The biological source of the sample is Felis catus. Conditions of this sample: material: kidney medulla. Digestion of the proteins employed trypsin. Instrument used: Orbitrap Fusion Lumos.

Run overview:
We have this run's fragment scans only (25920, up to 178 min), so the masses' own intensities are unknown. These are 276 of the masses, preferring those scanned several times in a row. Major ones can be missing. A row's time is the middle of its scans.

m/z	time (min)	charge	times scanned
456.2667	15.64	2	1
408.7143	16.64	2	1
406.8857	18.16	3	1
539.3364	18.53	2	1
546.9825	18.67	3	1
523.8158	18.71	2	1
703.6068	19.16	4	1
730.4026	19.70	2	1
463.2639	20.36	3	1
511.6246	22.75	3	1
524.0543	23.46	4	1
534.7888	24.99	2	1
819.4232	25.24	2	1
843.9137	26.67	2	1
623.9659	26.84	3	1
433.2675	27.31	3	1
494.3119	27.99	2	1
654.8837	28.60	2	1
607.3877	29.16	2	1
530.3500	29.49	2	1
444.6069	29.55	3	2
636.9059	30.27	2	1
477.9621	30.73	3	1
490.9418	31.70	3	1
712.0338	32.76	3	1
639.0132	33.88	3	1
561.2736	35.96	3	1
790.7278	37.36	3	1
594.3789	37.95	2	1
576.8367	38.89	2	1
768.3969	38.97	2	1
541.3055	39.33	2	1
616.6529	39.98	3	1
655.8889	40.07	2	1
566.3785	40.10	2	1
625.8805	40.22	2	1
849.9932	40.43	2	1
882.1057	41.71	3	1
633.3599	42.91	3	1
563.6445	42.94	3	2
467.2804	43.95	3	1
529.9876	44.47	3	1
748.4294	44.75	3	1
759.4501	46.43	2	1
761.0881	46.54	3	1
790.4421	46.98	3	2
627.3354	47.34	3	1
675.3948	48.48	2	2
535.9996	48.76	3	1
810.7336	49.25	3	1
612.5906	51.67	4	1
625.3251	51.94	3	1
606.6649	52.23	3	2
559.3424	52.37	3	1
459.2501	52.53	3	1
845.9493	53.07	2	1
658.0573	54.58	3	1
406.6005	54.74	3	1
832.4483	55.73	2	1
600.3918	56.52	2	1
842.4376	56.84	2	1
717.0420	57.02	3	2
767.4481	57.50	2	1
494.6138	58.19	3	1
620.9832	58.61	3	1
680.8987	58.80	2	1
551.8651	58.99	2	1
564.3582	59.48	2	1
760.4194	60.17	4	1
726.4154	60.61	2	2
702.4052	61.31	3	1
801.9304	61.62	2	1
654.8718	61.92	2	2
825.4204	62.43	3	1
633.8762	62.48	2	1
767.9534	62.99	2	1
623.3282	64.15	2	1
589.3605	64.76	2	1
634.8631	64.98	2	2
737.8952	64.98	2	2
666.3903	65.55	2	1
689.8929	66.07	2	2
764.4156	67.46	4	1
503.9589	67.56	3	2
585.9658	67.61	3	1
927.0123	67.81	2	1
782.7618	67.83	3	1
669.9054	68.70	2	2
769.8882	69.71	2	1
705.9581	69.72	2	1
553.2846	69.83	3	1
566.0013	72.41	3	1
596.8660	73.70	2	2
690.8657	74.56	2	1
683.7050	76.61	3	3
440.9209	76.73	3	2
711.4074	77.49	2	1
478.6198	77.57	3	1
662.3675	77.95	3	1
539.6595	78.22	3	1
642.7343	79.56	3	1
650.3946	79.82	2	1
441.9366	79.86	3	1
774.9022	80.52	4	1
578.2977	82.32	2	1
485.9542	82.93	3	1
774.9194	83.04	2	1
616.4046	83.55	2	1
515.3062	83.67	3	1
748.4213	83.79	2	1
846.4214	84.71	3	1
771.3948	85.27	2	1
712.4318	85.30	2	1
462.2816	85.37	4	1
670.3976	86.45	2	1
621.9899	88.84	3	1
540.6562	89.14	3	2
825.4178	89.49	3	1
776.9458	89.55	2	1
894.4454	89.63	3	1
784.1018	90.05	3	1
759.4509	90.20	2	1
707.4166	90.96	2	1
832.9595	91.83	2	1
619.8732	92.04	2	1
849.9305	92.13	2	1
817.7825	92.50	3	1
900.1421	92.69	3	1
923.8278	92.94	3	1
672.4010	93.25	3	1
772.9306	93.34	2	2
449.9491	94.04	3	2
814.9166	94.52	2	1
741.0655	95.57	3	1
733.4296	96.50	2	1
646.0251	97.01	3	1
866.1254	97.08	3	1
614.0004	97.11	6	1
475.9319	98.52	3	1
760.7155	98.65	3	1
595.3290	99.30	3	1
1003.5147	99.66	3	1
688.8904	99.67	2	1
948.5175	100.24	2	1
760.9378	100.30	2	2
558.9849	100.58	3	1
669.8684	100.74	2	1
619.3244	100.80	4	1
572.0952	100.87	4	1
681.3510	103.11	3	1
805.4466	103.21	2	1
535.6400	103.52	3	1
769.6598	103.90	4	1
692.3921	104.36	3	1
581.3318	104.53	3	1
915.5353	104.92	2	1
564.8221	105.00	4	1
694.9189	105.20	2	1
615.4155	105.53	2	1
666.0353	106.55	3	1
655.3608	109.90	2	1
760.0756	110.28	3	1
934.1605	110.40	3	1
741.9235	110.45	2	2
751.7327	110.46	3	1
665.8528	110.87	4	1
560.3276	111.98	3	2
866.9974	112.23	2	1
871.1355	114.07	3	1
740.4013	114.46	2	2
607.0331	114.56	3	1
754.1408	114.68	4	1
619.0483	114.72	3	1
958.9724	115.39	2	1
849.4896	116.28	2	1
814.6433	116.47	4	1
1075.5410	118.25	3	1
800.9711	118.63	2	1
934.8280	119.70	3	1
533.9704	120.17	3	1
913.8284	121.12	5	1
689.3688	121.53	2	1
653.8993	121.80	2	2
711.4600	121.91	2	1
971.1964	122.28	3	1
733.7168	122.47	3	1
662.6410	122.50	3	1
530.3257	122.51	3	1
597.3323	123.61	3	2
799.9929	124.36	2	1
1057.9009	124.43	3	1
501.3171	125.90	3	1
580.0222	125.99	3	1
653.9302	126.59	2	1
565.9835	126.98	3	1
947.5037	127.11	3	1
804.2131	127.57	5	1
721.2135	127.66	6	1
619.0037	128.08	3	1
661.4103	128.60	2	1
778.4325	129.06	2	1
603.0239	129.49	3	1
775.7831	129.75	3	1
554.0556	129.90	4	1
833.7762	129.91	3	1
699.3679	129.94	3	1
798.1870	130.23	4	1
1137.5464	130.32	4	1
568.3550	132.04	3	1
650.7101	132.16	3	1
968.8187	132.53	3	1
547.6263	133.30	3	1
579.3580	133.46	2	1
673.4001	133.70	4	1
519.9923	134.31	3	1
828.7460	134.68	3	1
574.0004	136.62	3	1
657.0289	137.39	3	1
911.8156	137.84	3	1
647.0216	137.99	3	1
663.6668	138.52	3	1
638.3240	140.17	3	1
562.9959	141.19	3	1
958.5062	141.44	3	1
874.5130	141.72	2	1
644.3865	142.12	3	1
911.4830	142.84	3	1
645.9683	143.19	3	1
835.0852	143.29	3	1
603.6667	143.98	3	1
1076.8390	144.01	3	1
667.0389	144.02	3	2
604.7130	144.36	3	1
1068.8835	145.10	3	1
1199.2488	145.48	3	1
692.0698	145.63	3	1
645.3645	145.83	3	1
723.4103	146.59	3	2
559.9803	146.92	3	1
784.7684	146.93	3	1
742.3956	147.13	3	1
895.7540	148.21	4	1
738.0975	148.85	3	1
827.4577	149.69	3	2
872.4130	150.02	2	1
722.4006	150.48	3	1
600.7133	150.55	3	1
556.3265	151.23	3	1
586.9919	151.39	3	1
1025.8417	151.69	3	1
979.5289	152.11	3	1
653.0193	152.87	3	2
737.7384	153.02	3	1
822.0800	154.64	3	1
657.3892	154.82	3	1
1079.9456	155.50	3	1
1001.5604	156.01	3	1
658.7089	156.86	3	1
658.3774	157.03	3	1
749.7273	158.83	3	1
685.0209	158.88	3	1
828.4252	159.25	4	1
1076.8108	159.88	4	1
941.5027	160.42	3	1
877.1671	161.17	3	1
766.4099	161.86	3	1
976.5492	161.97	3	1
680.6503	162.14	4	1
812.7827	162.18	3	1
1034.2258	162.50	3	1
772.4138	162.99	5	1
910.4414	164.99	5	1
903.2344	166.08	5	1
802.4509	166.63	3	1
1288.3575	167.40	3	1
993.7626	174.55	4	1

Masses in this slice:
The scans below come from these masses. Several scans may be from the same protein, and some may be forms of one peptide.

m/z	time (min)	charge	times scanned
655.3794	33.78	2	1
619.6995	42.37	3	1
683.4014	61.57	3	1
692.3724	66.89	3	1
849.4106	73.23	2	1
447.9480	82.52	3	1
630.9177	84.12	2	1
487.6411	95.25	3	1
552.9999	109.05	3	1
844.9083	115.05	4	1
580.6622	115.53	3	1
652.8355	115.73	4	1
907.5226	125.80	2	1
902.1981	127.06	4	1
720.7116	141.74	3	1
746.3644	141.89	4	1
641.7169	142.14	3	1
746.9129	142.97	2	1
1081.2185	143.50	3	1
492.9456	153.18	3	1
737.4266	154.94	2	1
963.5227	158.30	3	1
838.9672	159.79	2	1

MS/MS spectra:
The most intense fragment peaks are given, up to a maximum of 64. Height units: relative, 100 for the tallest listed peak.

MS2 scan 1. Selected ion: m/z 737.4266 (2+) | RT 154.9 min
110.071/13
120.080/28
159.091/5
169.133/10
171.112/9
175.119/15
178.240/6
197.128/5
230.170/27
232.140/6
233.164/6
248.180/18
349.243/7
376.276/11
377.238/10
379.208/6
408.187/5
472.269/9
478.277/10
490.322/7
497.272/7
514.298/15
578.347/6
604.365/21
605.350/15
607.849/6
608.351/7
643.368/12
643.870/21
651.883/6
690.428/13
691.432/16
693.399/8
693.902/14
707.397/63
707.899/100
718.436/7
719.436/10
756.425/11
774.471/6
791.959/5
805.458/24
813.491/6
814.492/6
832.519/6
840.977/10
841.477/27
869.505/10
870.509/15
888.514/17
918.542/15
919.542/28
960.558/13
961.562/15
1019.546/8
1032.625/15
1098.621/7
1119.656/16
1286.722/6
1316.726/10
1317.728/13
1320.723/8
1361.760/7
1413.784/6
Interpretation: [+229.1629]-FLDLLEPLER (almost certain)
Protein: Spectrin beta chain (SPTB, A0ABI8ABE0)
Annotation: [(120.080, "imm F"), (230.170, "intact tag"), (514.298, "y4"), (175.119, "y1"), (605.350, "b3"), (961.562, "b6 M+1"), (960.558, "b6"), (756.425, "y6"), (377.238, "b1"), (869.505, "y7"), (349.243, "a1"), (497.272, "y4-NH3"), (490.322, "b2"), (718.436, "b4")]

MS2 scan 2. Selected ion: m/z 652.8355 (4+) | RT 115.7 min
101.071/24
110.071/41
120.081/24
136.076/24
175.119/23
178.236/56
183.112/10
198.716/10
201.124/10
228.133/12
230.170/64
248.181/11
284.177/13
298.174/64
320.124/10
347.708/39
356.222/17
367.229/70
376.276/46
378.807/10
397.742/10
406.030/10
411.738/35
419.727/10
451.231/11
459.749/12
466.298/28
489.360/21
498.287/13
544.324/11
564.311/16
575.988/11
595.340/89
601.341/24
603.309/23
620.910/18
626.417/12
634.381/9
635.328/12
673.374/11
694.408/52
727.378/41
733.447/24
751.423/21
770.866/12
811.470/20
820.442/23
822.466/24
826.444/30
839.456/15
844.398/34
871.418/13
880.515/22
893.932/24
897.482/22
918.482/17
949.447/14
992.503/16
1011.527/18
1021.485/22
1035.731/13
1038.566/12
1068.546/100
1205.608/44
Interpretation: [+229.1629]-HVEVQVFGDYHGNAVYLFER (almost certain)
Protein: Methylcrotonoyl-CoA carboxylase 1 (MCCC1, A0ABI7YYC7)
Annotation: [(1068.546, "y9"), (595.340, "b3"), (367.229, "b1"), (230.170, "intact tag"), (298.174, "b3(2+)"), (694.408, "b4"), (1205.608, "y10"), (110.071, "imm H"), (727.378, "y5"), (347.708, "b4(2+)"), (411.738, "b5(2+)"), (844.398, "y14(2+)"), (826.444, "y6"), (466.298, "b2"), (822.466, "b5"), (101.071, "imm Q"), (136.076, "imm Y"), (120.081, "imm F"), (893.932, "y15(2+)"), (603.309, "y10(2+)"), (175.119, "y1"), (897.482, "y7"), (1011.527, "y8"), (564.311, "y4"), (949.447, "y16-NH3(2+)"), (770.866, "y13(2+)"), (228.133, "int VQ"), (451.231, "y3"), (320.124, "int FGD")]

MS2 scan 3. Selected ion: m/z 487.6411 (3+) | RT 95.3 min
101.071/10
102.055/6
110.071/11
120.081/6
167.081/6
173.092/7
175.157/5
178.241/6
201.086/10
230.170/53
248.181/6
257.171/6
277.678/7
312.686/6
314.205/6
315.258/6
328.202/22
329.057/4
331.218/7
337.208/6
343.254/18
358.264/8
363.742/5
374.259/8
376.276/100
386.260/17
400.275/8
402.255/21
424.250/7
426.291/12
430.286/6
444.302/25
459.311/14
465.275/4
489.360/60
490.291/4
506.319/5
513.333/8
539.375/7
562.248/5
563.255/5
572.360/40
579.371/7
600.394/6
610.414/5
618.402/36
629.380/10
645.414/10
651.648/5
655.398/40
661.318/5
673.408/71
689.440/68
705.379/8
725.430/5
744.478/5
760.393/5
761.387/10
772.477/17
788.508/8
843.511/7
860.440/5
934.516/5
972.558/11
Interpretation: [+229.1629]-LTQTVAELK[+229.1629] (almost certain)
Protein: Ubiquitin-like protein ISG15 (ISG15, B3IX46)
Annotation: [(376.276, "y1"), (673.408, "b4"), (689.440, "y4"), (489.360, "y2"), (230.170, "intact tag"), (655.398, "b4-H2O"), (572.360, "b3"), (618.402, "y3"), (444.302, "b2"), (343.254, "b1"), (772.477, "b5"), (426.291, "b2-H2O"), (972.558, "b7"), (201.086, "int AE"), (101.071, "imm Q"), (645.414, "a4"), (358.264, "y1-H2O"), (788.508, "y5"), (173.092, "int AE-CO"), (843.511, "b6"), (600.394, "y3-H2O"), (315.258, "a1"), (102.055, "imm E"), (744.478, "a5")]

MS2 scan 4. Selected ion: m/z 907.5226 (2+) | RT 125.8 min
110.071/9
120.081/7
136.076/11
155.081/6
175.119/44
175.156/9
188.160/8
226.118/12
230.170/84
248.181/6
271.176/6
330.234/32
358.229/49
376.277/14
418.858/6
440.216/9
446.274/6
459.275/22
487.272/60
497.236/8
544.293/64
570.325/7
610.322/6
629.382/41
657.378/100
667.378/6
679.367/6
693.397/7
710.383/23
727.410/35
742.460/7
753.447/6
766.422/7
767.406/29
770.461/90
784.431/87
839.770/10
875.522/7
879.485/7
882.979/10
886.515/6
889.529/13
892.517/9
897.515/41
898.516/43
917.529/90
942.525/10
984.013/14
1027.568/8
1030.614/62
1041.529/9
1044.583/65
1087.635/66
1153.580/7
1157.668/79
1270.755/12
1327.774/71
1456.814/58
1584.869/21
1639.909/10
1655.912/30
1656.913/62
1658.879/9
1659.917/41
Interpretation: [+229.1629]-QEGIIFIGPPSSAIR (almost certain)
Protein: Methylcrotonoyl-CoA carboxylase 1 (MCCC1, A0ABI7YYC7)
Annotation: [(657.378, "b4"), (917.529, "b6"), (770.461, "b5"), (784.431, "y8"), (230.170, "intact tag"), (1157.668, "y11"), (1327.774, "y13"), (1087.635, "b8"), (1044.583, "y10"), (544.293, "b3"), (1030.614, "b7"), (487.272, "b2"), (1456.814, "y14"), (358.229, "b1"), (175.119, "y1"), (898.516, "parent-H2O(2+)"), (629.382, "a4"), (897.515, "y9"), (727.410, "y7"), (330.234, "a1"), (767.406, "y8-NH3"), (710.383, "y7-NH3"), (459.275, "a2"), (889.529, "a6"), (1270.755, "y12"), (440.216, "int PPSSA"), (766.422, "y8-H2O"), (120.081, "imm F"), (155.081, "int GP"), (446.274, "y4"), (271.176, "y2-NH3")]

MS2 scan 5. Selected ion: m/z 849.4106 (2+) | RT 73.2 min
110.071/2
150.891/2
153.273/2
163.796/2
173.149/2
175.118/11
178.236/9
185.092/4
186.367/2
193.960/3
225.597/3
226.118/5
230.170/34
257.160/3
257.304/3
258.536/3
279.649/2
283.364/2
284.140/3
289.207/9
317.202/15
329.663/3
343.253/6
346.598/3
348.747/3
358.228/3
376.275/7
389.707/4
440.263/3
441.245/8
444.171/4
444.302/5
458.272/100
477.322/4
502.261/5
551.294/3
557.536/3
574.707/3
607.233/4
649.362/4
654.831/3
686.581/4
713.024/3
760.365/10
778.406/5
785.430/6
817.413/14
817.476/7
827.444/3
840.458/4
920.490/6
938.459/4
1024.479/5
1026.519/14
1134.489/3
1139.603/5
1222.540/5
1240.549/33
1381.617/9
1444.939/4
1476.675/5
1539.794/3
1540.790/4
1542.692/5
Interpretation: [+229.1629]-SPWC[+57.0215]YTTDPSVR (more likely than not)
Protein: Plasminogen (PLG, A0ABI7ZLQ3), if the peptide is right
Annotation: [(458.272, "y4"), (230.170, "intact tag"), (1240.549, "b8"), (317.202, "b1"), (175.118, "y1"), (760.365, "b4"), (289.207, "a1"), (1381.617, "y11"), (441.245, "y4-NH3"), (1222.540, "b8-H2O"), (1024.479, "b6"), (607.233, "int PWC[+57.0215]Y"), (185.092, "int PS"), (938.459, "y8"), (444.171, "int PWC[+57.0215]"), (284.140, "int PW"), (257.160, "y2-NH3"), (440.263, "y4-H2O")]

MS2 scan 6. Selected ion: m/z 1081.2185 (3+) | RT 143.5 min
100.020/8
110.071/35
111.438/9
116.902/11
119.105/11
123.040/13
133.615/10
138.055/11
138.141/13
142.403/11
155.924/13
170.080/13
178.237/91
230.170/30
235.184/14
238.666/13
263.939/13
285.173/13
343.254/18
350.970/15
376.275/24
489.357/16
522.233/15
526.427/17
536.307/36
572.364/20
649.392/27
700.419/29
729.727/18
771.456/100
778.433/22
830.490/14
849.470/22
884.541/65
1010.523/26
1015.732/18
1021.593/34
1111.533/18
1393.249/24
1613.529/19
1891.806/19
Interpretation: [+229.1629]-ISAAQAIHPGYGFLSENMEFAELC[+57.0215]K[+229.1629] (highly likely)
Protein: Methylcrotonoyl-CoA carboxylase 1 (MCCC1, A0ABI7YYC7)
Annotation: [(771.456, "b6"), (884.541, "b7"), (536.307, "y2"), (110.071, "imm H"), (1021.593, "b8"), (230.170, "intact tag"), (700.419, "b5"), (649.392, "y3"), (376.275, "y1"), (778.433, "y4"), (849.470, "y5"), (572.364, "b4"), (343.254, "b1"), (522.233, "int PGYGF")]

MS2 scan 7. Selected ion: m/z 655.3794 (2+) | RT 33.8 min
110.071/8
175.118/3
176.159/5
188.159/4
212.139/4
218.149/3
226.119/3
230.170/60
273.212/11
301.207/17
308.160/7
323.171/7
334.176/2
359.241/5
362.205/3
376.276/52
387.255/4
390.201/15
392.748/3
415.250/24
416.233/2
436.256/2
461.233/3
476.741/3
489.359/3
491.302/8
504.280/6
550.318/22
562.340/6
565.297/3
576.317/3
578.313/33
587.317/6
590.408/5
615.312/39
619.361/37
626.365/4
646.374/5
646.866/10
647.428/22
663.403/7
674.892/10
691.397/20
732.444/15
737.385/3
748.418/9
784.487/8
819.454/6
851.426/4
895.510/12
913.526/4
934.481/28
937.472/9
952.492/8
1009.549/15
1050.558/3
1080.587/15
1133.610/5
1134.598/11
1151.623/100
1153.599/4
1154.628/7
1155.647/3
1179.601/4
Interpretation: [+229.1629]-ANYIGADK[+229.1629] (almost certain)
Protein: Serum amyloid A protein (SAA1, P19707)
Annotation: [(230.170, "intact tag"), (376.276, "y1"), (619.361, "y4"), (578.313, "b3"), (934.481, "b7"), (415.250, "b2"), (550.318, "a3"), (691.397, "b4"), (301.207, "b1"), (732.444, "y5"), (1009.549, "y7"), (895.510, "y6"), (273.212, "a1"), (646.866, "parent-NH3(2+)"), (748.418, "b5"), (491.302, "y2"), (663.403, "a4"), (819.454, "b6"), (562.340, "y3"), (646.374, "parent-H2O(2+)"), (387.255, "a2"), (334.176, "int YIG")]

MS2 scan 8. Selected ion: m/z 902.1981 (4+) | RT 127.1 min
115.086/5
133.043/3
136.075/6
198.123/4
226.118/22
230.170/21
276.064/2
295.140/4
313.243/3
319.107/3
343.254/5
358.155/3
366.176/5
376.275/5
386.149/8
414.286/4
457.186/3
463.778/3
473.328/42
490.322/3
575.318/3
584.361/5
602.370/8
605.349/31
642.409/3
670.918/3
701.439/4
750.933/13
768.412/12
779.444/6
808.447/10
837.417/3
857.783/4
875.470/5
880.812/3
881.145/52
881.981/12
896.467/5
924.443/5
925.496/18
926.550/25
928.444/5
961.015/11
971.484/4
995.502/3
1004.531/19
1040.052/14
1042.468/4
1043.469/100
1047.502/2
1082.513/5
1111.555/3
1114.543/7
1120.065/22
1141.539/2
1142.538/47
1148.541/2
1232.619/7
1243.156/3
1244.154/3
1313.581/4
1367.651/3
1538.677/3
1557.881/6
Interpretation: [+229.1629]-LFDYC[+57.0215]DVPQC[+57.0215]ASASFDC[+57.0215]GK[+229.1629]PQVEPK[+229.1629] (almost certain)
Protein: Plasminogen (PLG, A0ABI7ZLQ3)
Annotation: [(1043.469, "b6"), (1142.538, "b7"), (473.328, "y2"), (605.349, "b3"), (926.550, "y6"), (226.118, "int PQ"), (1120.065, "y16(2+)"), (230.170, "intact tag"), (1004.531, "y14(2+)"), (925.496, "y12(2+)"), (1040.052, "y15(2+)"), (750.933, "y9(2+)"), (881.981, "y11(2+)"), (768.412, "b4"), (961.015, "y13(2+)"), (808.447, "y10(2+)"), (386.149, "int PQC[+57.0215]"), (602.370, "y3"), (1114.543, "a7"), (1232.619, "y18(2+)"), (136.075, "imm Y"), (376.275, "y1"), (343.254, "b1"), (584.361, "y3-H2O"), (928.444, "b5"), (701.439, "y4"), (198.123, "int PQ-CO"), (575.318, "int C[+57.0215]GK[+229.1629]"), (457.186, "int PQC[+57.0215]A"), (670.918, "y8(2+)"), (463.778, "y6(2+)"), (642.409, "y7(2+)"), (1367.651, "b9"), (1111.555, "y16-NH3(2+)"), (490.322, "b2"), (133.043, "imm C(cam)"), (319.107, "int C[+57.0215]AS"), (276.064, "int C[+57.0215]D")]

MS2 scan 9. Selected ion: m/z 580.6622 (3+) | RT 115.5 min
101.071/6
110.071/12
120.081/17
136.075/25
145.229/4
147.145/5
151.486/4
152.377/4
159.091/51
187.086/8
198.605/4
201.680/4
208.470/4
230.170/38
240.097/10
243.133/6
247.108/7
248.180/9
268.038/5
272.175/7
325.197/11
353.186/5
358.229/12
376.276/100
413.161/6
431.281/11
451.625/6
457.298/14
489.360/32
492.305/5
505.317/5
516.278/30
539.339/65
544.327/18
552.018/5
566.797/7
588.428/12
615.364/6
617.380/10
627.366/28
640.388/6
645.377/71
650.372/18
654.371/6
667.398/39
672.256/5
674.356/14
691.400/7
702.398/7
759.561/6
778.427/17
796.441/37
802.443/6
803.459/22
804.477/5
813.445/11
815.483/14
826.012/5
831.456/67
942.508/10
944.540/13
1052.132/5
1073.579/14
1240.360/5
Interpretation: [+229.1629]-QVSTWIEQYK[+229.1629] (almost certain)
Protein: Acyl-CoA dehydrogenase family member 11 (ACAD11, A0ABI8A4X9)
Annotation: [(376.276, "y1"), (645.377, "b4"), (831.456, "b5"), (539.339, "y2"), (159.091, "imm W"), (667.398, "y3"), (230.170, "intact tag"), (796.441, "y4"), (627.366, "b4-H2O"), (136.075, "imm Y"), (803.459, "a5"), (650.372, "y3-NH3"), (544.327, "b3"), (778.427, "y4-H2O"), (457.298, "b2"), (1073.579, "b7"), (944.540, "b6"), (358.229, "b1"), (813.445, "b5-H2O"), (617.380, "a4"), (101.071, "imm Q"), (243.133, "int IE")]

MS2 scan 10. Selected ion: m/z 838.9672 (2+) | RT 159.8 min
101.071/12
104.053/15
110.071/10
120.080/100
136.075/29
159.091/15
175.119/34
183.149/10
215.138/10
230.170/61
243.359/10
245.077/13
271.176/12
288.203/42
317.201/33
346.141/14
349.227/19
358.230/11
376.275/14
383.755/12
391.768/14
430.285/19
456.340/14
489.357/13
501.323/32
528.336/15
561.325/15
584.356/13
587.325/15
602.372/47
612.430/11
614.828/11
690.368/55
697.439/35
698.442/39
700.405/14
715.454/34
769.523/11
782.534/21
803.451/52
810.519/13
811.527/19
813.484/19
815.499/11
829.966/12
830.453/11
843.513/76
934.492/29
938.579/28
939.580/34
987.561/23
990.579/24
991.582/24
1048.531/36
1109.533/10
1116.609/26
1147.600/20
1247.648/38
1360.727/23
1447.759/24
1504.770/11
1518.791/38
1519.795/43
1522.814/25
Interpretation: [+229.1629]-SIMELMNVLELR (almost certain)
Protein: Structural maintenance of chromosomes protein (SMC3, A0ABI7W0R9)
Annotation: [(230.170, "intact tag"), (690.368, "b4"), (803.451, "b5"), (288.203, "y2"), (1247.648, "y10"), (1048.531, "b7"), (175.119, "y1"), (317.201, "b1"), (934.492, "b6"), (1116.609, "y9"), (987.561, "y8"), (1360.727, "y11"), (1147.600, "b8"), (430.285, "b2"), (561.325, "b3"), (104.053, "imm M"), (271.176, "y2-NH3"), (829.966, "parent-H2O(2+)"), (830.453, "parent-NH3(2+)")]

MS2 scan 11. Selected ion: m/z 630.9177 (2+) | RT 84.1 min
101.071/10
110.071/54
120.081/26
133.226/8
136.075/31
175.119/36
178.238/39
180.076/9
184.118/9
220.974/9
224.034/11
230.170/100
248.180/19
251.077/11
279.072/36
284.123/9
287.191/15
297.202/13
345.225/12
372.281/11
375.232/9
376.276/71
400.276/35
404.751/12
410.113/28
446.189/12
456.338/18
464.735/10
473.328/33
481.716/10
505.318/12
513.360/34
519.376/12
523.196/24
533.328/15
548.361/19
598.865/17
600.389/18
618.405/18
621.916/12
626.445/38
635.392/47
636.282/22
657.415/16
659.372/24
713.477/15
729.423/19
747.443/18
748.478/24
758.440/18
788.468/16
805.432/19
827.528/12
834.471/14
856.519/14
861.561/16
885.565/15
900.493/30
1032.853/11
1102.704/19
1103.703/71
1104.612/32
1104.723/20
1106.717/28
Interpretation: [+229.1629]-GLLLSATK[+229.1629] (almost certain)
Protein: SEC14 like lipid binding 2 (SEC14L2, A0ABI7YFI6)
Annotation: [(230.170, "intact tag"), (376.276, "y1"), (635.392, "y4"), (626.445, "b4"), (400.276, "b2"), (513.360, "b3"), (748.478, "y5"), (548.361, "y3"), (861.561, "y6"), (885.565, "b7"), (287.191, "b1"), (713.477, "b5"), (621.916, "parent-H2O(2+)"), (372.281, "a2")]

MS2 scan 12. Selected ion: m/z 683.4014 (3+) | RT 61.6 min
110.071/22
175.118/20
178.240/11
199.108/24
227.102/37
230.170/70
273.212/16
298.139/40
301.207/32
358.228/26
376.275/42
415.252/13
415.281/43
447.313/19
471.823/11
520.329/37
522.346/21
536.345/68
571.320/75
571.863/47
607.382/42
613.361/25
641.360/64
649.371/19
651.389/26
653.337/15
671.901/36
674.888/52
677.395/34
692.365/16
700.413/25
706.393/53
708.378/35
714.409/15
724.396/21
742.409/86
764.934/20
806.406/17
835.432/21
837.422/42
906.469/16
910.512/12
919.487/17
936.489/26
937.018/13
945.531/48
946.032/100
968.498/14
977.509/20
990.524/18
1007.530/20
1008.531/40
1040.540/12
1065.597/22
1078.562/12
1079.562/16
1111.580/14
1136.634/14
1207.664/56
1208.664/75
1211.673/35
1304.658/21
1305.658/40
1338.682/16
Interpretation: [+229.1629]-LK[+229.1629]ELEAAEGEGSK[+229.1629] (almost certain)
Protein: Hsp90 co-chaperone Cdc37 (CDC37, A0ABI8AJE7)
Annotation: [(230.170, "intact tag"), (536.345, "b5(2+)"), (706.393, "y5"), (571.863, "b6(2+)"), (415.281, "b3(2+)"), (376.275, "y1"), (607.382, "b7(2+)"), (520.329, "y3"), (671.901, "b8(2+)"), (677.395, "parent-H2O(3+)"), (700.413, "b9(2+)"), (835.432, "y6"), (764.934, "b10(2+)"), (977.509, "y8"), (649.371, "y4"), (906.469, "y7"), (471.823, "b4(2+)")]

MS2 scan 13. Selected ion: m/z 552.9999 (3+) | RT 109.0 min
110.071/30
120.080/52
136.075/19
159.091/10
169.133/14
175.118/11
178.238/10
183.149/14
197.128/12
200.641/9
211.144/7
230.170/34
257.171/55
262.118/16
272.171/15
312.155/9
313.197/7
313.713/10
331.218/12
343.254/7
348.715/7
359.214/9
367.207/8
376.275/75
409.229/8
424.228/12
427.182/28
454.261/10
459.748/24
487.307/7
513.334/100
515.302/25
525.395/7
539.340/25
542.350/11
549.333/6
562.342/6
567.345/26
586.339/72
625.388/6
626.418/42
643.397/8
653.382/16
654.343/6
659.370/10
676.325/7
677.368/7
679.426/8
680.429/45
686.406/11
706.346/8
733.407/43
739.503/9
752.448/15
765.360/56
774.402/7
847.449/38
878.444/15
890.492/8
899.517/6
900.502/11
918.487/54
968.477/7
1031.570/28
Interpretation: [+229.1629]-DGLAFNALIHK[+229.1629] (almost certain)
Protein: Spectrin beta chain (SPTB, A0ABI8ABE0)
Annotation: [(513.334, "y2"), (376.275, "y1"), (586.339, "b4"), (257.171, "y2(2+)"), (918.487, "b7"), (120.080, "imm F"), (733.407, "b5"), (626.418, "y3"), (847.449, "b6"), (230.170, "intact tag"), (110.071, "imm H"), (1031.570, "b8"), (515.302, "b3"), (262.118, "int FN"), (313.713, "y3(2+)"), (739.503, "y4"), (890.492, "a7"), (487.307, "a3")]

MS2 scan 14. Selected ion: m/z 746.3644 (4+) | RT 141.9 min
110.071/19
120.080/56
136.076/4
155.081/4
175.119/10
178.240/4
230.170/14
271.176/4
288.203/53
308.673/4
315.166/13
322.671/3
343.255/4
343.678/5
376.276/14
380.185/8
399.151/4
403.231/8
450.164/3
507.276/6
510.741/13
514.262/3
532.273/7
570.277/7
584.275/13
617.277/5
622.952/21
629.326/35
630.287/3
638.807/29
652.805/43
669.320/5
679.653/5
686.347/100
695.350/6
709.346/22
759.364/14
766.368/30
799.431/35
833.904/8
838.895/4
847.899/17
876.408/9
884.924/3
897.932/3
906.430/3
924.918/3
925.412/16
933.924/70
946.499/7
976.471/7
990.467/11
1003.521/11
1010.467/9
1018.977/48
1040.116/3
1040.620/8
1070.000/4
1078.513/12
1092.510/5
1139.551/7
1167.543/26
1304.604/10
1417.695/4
Interpretation: [+229.1629]-YNHDFNFHINYGDLGFLGPEDLR (almost certain)
Protein: Hypoxia up-regulated protein 1 (HYOU1, A0ABI7ZPE1)
Annotation: [(686.347, "y6"), (933.924, "b13(2+)"), (120.080, "imm F"), (288.203, "y2"), (1018.977, "b15(2+)"), (652.805, "b8(2+)"), (629.326, "y5"), (799.431, "y7"), (766.368, "b10(2+)"), (1167.543, "b7"), (709.346, "b9(2+)"), (622.952, "b13(3+)"), (110.071, "imm H"), (847.899, "b11(2+)"), (925.412, "b13-NH3(2+)"), (759.364, "b4"), (230.170, "intact tag"), (584.275, "b7(2+)"), (315.166, "y5(2+)"), (510.741, "b6(2+)"), (1003.521, "y9"), (990.467, "b14(2+)"), (175.119, "y1"), (1304.604, "b8"), (1010.467, "b15-NH3(2+)"), (876.408, "b12(2+)"), (380.185, "b4(2+)"), (403.231, "y3"), (946.499, "y8"), (532.273, "y4"), (1139.551, "a7"), (507.276, "b2"), (1092.510, "b16(2+)"), (669.320, "y6-NH3"), (343.678, "y6(2+)"), (679.653, "b15(3+)"), (271.176, "y2-NH3"), (1417.695, "b9"), (136.076, "imm Y"), (155.081, "int GP"), (399.151, "int GPED"), (838.895, "b11-H2O(2+)"), (924.918, "b13-H2O(2+)"), (906.430, "b5"), (450.164, "int NYGD"), (514.262, "y4-H2O"), (322.671, "b3(2+)")]

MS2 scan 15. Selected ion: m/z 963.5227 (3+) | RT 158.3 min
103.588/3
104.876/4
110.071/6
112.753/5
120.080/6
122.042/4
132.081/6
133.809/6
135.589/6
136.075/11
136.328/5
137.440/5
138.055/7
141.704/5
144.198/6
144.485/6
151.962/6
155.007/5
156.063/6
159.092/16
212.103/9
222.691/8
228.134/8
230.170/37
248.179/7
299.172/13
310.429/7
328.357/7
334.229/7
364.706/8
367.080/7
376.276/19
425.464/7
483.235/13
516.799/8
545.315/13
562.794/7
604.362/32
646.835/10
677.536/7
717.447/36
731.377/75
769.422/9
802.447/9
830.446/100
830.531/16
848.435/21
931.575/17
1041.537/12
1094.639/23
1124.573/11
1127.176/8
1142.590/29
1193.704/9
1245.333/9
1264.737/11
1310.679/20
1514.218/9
Interpretation: [+229.1629]-VTDADVPNTPAWQAVYTILNNK[+229.1629] (almost certain)
Protein: Cadherin-1 (CDH1, A0ABI7W4I5)
Annotation: [(830.446, "b6"), (731.377, "b5"), (230.170, "intact tag"), (717.447, "y4"), (604.362, "y3"), (1142.590, "b9"), (1094.639, "y7"), (1310.679, "b11"), (376.276, "y1"), (931.575, "y6"), (159.092, "imm W"), (830.531, "y5"), (483.235, "int PAWQ"), (299.172, "int QAV"), (545.315, "b3"), (1041.537, "b8"), (1124.573, "b9-H2O"), (136.075, "imm Y"), (1264.737, "y9"), (802.447, "a6"), (212.103, "int PN"), (1193.704, "y8"), (228.134, "int LN")]

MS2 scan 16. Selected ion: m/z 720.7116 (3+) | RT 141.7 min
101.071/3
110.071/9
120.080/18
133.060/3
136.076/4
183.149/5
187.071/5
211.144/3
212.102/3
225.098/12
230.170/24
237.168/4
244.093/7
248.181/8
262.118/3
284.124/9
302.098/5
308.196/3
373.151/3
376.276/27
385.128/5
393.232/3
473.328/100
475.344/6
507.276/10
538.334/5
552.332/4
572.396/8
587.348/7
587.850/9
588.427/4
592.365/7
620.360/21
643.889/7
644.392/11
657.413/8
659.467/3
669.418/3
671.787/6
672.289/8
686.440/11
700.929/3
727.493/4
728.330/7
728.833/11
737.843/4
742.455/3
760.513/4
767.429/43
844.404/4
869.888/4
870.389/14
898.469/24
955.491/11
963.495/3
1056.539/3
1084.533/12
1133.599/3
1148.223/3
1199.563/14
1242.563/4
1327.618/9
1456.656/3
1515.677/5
Interpretation: [+229.1629]-YNLFMGEDQFNVPK[+229.1629] (almost certain)
Protein: Pantetheinase (VNN1, A0ABI7XA64)
Annotation: [(473.328, "y2"), (767.429, "b4"), (376.276, "y1"), (230.170, "intact tag"), (898.469, "b5"), (620.360, "b3"), (120.080, "imm F"), (1199.563, "b8"), (1084.533, "b7"), (686.440, "y4"), (955.491, "b6"), (507.276, "b2"), (1327.618, "b9"), (572.396, "y3"), (244.093, "int DQ"), (592.365, "a3"), (187.071, "int GE"), (302.098, "int GED"), (237.168, "y2(2+)"), (136.076, "imm Y"), (262.118, "int FN"), (1056.539, "a7"), (393.232, "b1"), (669.418, "y4-NH3"), (101.071, "imm Q")]

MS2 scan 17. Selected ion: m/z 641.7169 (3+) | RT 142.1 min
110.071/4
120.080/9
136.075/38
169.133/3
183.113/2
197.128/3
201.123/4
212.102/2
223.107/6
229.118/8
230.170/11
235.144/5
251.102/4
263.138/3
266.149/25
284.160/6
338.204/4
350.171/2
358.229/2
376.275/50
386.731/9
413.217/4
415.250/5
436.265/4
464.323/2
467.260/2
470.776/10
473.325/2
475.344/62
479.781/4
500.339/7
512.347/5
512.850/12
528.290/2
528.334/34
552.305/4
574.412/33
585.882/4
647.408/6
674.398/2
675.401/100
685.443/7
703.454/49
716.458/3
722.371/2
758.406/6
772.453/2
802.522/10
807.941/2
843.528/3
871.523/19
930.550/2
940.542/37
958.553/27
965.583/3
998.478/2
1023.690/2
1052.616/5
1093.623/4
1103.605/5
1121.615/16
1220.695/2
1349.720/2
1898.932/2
Interpretation: [+229.1629]-QGIFPVSYVEVVK[+229.1629] (almost certain)
Protein: Sorbin and SH3 domain containing 2 (SORBS2, A0ABI7X4B2)
Annotation: [(675.401, "b4"), (475.344, "y2"), (376.275, "y1"), (703.454, "y4"), (136.075, "imm Y"), (940.542, "b7-H2O"), (528.334, "b3"), (574.412, "y3"), (958.553, "b7"), (266.149, "int PVS-H2O"), (871.523, "b6"), (1121.615, "b8"), (230.170, "intact tag"), (802.522, "y5"), (120.080, "imm F"), (229.118, "int VE"), (500.339, "a3"), (685.443, "y4-H2O"), (223.107, "int SY-CO"), (284.160, "int PVS"), (647.408, "a4"), (1103.605, "b8-H2O"), (1052.616, "y7"), (235.144, "int YV-CO"), (415.250, "b2"), (1093.623, "a8"), (251.102, "int SY"), (201.123, "int VE-CO"), (169.133, "int PV-CO"), (965.583, "y6"), (197.128, "int PV"), (843.528, "a6"), (263.138, "int YV"), (1349.720, "b10"), (1220.695, "b9"), (772.453, "b5"), (358.229, "b1"), (350.171, "int VSY")]

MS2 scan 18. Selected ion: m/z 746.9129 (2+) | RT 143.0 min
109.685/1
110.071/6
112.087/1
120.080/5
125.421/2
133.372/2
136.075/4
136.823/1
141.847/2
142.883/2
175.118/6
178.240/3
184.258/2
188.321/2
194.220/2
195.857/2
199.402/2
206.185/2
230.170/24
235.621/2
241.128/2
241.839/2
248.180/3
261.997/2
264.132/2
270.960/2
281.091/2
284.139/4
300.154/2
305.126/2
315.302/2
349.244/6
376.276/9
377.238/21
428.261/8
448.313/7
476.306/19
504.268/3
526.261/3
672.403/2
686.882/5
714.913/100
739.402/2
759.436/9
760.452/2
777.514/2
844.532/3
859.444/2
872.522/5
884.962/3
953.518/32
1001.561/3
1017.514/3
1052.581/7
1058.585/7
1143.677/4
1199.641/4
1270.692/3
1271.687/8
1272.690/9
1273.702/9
Interpretation: [+229.1629]-FVPWIEGIM[+15.9949]R (almost certain)
Protein: Plasminogen (PLG, A0ABI7ZLQ3)
Annotation: [(714.913, "parent-CH4SO(2+)"), (953.518, "y8-CH4SO"), (230.170, "intact tag"), (377.238, "b1"), (476.306, "b2"), (759.436, "b4"), (428.261, "y4-CH4SO"), (1058.585, "b7"), (448.313, "a2"), (1052.581, "y9-CH4SO"), (175.118, "y1"), (349.244, "a1"), (120.080, "imm F"), (872.522, "b5"), (1017.514, "y8"), (1001.561, "b6"), (844.532, "a5"), (526.261, "int PWIE"), (305.126, "y2-NH3"), (300.154, "int IEG"), (112.087, "imm R-NH3")]

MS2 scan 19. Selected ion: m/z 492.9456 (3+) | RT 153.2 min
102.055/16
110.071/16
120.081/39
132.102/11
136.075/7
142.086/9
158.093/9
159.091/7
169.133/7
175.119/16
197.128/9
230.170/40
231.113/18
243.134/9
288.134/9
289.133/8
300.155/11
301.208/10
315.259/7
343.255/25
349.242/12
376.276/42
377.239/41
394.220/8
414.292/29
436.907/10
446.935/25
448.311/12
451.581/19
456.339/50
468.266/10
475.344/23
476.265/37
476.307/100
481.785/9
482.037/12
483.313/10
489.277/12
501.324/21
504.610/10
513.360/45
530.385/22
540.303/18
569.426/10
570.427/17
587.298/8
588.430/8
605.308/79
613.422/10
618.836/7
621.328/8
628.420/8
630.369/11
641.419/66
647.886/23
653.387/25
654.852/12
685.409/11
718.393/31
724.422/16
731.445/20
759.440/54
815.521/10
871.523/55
Compared with scan 18, this peptide measures about 16.00 Da lighter. Recurring here: that scan's b1, b2, b4 and y1.
Interpretation: [+229.1629]-FVPWIEGIMR (almost certain)
Protein: Plasminogen (PLG, A0ABI7ZLQ3)
Annotation: [(476.307, "b2"), (605.308, "y5"), (759.440, "b4"), (377.239, "b1"), (230.170, "intact tag"), (120.081, "imm F"), (476.265, "y4"), (718.393, "y6"), (731.445, "a4"), (175.119, "y1"), (102.055, "imm E"), (349.242, "a1"), (448.311, "a2"), (300.155, "int IEG"), (158.093, "y1-NH3"), (587.298, "y5-H2O"), (289.133, "y2-NH3"), (159.091, "imm W")]

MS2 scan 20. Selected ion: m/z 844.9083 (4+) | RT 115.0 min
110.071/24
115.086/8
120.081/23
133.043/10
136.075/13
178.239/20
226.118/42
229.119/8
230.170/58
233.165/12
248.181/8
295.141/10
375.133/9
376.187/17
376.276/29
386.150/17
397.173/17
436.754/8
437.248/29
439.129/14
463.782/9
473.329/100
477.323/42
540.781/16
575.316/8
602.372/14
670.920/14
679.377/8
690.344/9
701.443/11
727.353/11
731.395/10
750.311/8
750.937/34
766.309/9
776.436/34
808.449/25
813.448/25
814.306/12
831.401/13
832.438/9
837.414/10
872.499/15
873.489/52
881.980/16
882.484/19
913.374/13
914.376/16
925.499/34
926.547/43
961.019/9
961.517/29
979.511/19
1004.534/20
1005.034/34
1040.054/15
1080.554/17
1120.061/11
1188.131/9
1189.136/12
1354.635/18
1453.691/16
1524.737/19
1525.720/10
Against scan 8, the neutral mass is about 229.16 Da lighter. Shared peaks include that scan's y9(2+), y10(2+), y11(2+), y12(2+), y13(2+), y14(2+), y15(2+) and y16(2+). Moved by the same mass: that scan's b3 to 376.187, b6 to 814.306, b7 to 913.374.
Interpretation: LFDYC[+57.0215]DVPQC[+57.0215]ASASFDC[+57.0215]GK[+229.1629]PQVEPK[+229.1629] (almost certain)
Protein: Plasminogen (PLG, A0ABI7ZLQ3)
Annotation: [(473.329, "y2"), (230.170, "intact tag"), (926.547, "y6"), (750.937, "y9(2+)"), (925.499, "y12(2+)"), (1005.034, "y14(2+) M+1"), (376.276, "y1"), (808.449, "y10(2+)"), (120.081, "imm F"), (1004.534, "y14(2+)"), (882.484, "y11(2+) M+1"), (386.150, "int PQC[+57.0215]"), (376.187, "b3"), (881.980, "y11(2+)"), (1040.054, "y15(2+)"), (439.129, "int DYC[+57.0215]"), (670.920, "y8(2+)"), (602.372, "y3"), (913.374, "b7"), (136.075, "imm Y"), (233.165, "a2"), (814.306, "b6"), (701.443, "y4"), (1120.061, "y16(2+)"), (133.043, "imm C(cam)"), (961.019, "y13(2+)"), (690.344, "int DC[+57.0215]GK[+229.1629]"), (375.133, "int C[+57.0215]DV"), (463.782, "y6(2+)"), (575.316, "int C[+57.0215]GK[+229.1629]")]

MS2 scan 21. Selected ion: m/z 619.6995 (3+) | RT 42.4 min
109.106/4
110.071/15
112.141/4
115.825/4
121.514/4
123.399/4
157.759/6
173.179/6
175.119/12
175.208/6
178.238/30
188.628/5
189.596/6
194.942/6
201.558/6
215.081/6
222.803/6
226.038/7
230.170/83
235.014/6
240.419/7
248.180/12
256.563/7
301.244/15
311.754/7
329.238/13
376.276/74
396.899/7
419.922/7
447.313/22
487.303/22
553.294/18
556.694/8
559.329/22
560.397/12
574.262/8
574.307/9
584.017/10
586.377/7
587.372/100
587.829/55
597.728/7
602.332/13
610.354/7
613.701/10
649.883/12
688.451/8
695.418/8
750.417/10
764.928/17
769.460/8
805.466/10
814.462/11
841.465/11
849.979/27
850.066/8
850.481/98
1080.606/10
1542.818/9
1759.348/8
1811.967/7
Interpretation: [+229.1629]-VTEPLDREQIAK[+229.1629] (almost certain)
Protein: Cadherin-1 (CDH1, A0ABI7W4I5)
Annotation: [(230.170, "intact tag"), (376.276, "y1"), (447.313, "y2"), (559.329, "b3"), (487.303, "y6(2+)"), (764.928, "y11(2+)"), (301.244, "a1"), (329.238, "b1"), (649.883, "y9(2+)"), (560.397, "y3"), (613.701, "parent-H2O(3+)"), (769.460, "b5"), (688.451, "y4")]

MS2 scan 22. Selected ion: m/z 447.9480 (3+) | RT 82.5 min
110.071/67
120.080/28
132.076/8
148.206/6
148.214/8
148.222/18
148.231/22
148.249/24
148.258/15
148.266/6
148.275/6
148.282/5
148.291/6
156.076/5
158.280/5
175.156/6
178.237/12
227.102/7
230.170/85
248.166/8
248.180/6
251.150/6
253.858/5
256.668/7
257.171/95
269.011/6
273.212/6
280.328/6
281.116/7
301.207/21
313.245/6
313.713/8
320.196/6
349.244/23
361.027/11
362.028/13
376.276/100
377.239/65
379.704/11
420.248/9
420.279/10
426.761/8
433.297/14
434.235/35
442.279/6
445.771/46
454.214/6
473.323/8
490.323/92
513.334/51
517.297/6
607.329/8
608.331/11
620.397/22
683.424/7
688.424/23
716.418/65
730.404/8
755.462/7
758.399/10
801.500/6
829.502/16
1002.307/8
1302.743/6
Interpretation: [+229.1629]-FLPQ[+0.9840]IHK[+229.1629] (less likely); [+229.1629]-FLQ[+0.9840]PIHK[+229.1629] (less likely)
The order of two neighbouring residues is in doubt.
Annotation, taking the likeliest candidate: [(376.276, "y1"), (257.171, "y2(2+)"), (490.323, "b2"), (230.170, "intact tag"), (110.071, "imm H"), (716.418, "b4"), (377.239, "b1"), (513.334, "y2"), (120.080, "imm F"), (349.244, "a1"), (688.424, "a4"), (829.502, "b5"), (426.761, "y5(2+)"), (313.713, "y3(2+)"), (755.462, "y4"), (227.102, "int PQ[+0.9840]"), (251.150, "int IH")]

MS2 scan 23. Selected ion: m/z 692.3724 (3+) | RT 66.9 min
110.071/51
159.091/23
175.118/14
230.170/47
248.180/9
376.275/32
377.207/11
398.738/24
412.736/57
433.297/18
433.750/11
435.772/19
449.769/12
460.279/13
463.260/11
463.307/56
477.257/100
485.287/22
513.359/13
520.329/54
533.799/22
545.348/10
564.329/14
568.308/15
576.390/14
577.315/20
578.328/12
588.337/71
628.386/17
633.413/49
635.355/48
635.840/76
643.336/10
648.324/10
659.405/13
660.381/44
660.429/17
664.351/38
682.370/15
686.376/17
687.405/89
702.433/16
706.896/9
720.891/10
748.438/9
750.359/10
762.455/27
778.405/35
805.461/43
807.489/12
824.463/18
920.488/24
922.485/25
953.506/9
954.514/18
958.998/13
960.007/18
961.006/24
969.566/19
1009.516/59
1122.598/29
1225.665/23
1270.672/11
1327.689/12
Interpretation: [+229.1629]-MVQVHELSC[+57.0215]EGISK[+229.1629] (almost certain)
Protein: Protein transport protein SEC23 (SEC23B, A0ABI7VWI9)
Annotation: [(477.257, "b6(2+)"), (687.405, "b4"), (588.337, "b3"), (1009.516, "y7"), (412.736, "b5(2+)"), (463.307, "y2"), (110.071, "imm H"), (633.413, "y4"), (230.170, "intact tag"), (376.275, "y1"), (1122.598, "y8"), (762.455, "y5"), (922.485, "y6"), (533.799, "b7(2+)"), (577.315, "b8(2+)"), (824.463, "b5"), (568.308, "b8-H2O(2+)"), (576.390, "y3"), (460.279, "b2"), (659.405, "a4"), (648.324, "b9-H2O(2+)"), (750.359, "b11(2+)"), (953.506, "b6")]

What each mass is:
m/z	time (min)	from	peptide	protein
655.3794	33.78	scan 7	[+229.1629]-ANYIGADK[+229.1629]	SAA1
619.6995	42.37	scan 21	[+229.1629]-VTEPLDREQIAK[+229.1629]	CDH1
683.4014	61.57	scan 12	[+229.1629]-LK[+229.1629]ELEAAEGEGSK[+229.1629]	CDC37
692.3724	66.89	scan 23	[+229.1629]-MVQVHELSC[+57.0215]EGISK[+229.1629]	SEC23B
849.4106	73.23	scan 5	[+229.1629]-SPWC[+57.0215]YTTDPSVR (uncertain)	PLG, if the peptide is right
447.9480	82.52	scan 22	[+229.1629]-FLPQ[+0.9840]IHK[+229.1629] (only a guess)	-
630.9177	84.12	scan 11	[+229.1629]-GLLLSATK[+229.1629]	SEC14L2
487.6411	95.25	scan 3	[+229.1629]-LTQTVAELK[+229.1629]	ISG15
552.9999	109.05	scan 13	[+229.1629]-DGLAFNALIHK[+229.1629]	SPTB
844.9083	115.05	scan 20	LFDYC[+57.0215]DVPQC[+57.0215]ASASFDC[+57.0215]GK[+229.1629]PQVEPK[+229.1629]	PLG
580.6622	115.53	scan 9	[+229.1629]-QVSTWIEQYK[+229.1629]	ACAD11
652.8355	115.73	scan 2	[+229.1629]-HVEVQVFGDYHGNAVYLFER	MCCC1
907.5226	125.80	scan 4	[+229.1629]-QEGIIFIGPPSSAIR	MCCC1
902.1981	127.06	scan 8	[+229.1629]-LFDYC[+57.0215]DVPQC[+57.0215]ASASFDC[+57.0215]GK[+229.1629]PQVEPK[+229.1629]	PLG
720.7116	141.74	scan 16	[+229.1629]-YNLFMGEDQFNVPK[+229.1629]	VNN1
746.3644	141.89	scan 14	[+229.1629]-YNHDFNFHINYGDLGFLGPEDLR	HYOU1
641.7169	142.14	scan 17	[+229.1629]-QGIFPVSYVEVVK[+229.1629]	SORBS2
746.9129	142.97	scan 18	[+229.1629]-FVPWIEGIM[+15.9949]R	PLG
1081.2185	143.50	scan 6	[+229.1629]-ISAAQAIHPGYGFLSENMEFAELC[+57.0215]K[+229.1629]	MCCC1
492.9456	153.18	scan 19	[+229.1629]-FVPWIEGIMR	PLG
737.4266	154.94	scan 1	[+229.1629]-FLDLLEPLER	SPTB
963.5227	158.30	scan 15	[+229.1629]-VTDADVPNTPAWQAVYTILNNK[+229.1629]	CDH1
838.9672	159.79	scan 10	[+229.1629]-SIMELMNVLELR	SMC3

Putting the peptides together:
- Scans 1 and 13: 2 peptides of Spectrin beta chain (SPTB, A0ABI8ABE0). These scans cover residues 204-214 and 1460-1469 of its 2326 residues.
- Scans 2, 4 and 6: 3 peptides of Methylcrotonoyl-CoA carboxylase 1 (MCCC1, A0ABI7YYC7). These scans cover residues 119-158 and 255-274 of its 725 residues.
- Scans 8, 18, 19 and 20: 2 peptides of Plasminogen (PLG, A0ABI7ZLQ3). These scans cover residues 553-577 and 801-810 of its 812 residues. Scan 5 may belong here too.
- Scans 15 and 21: 2 peptides of Cadherin-1 (CDH1, A0ABI7W4I5). These scans cover residues 193-204 and 375-396 of its 860 residues.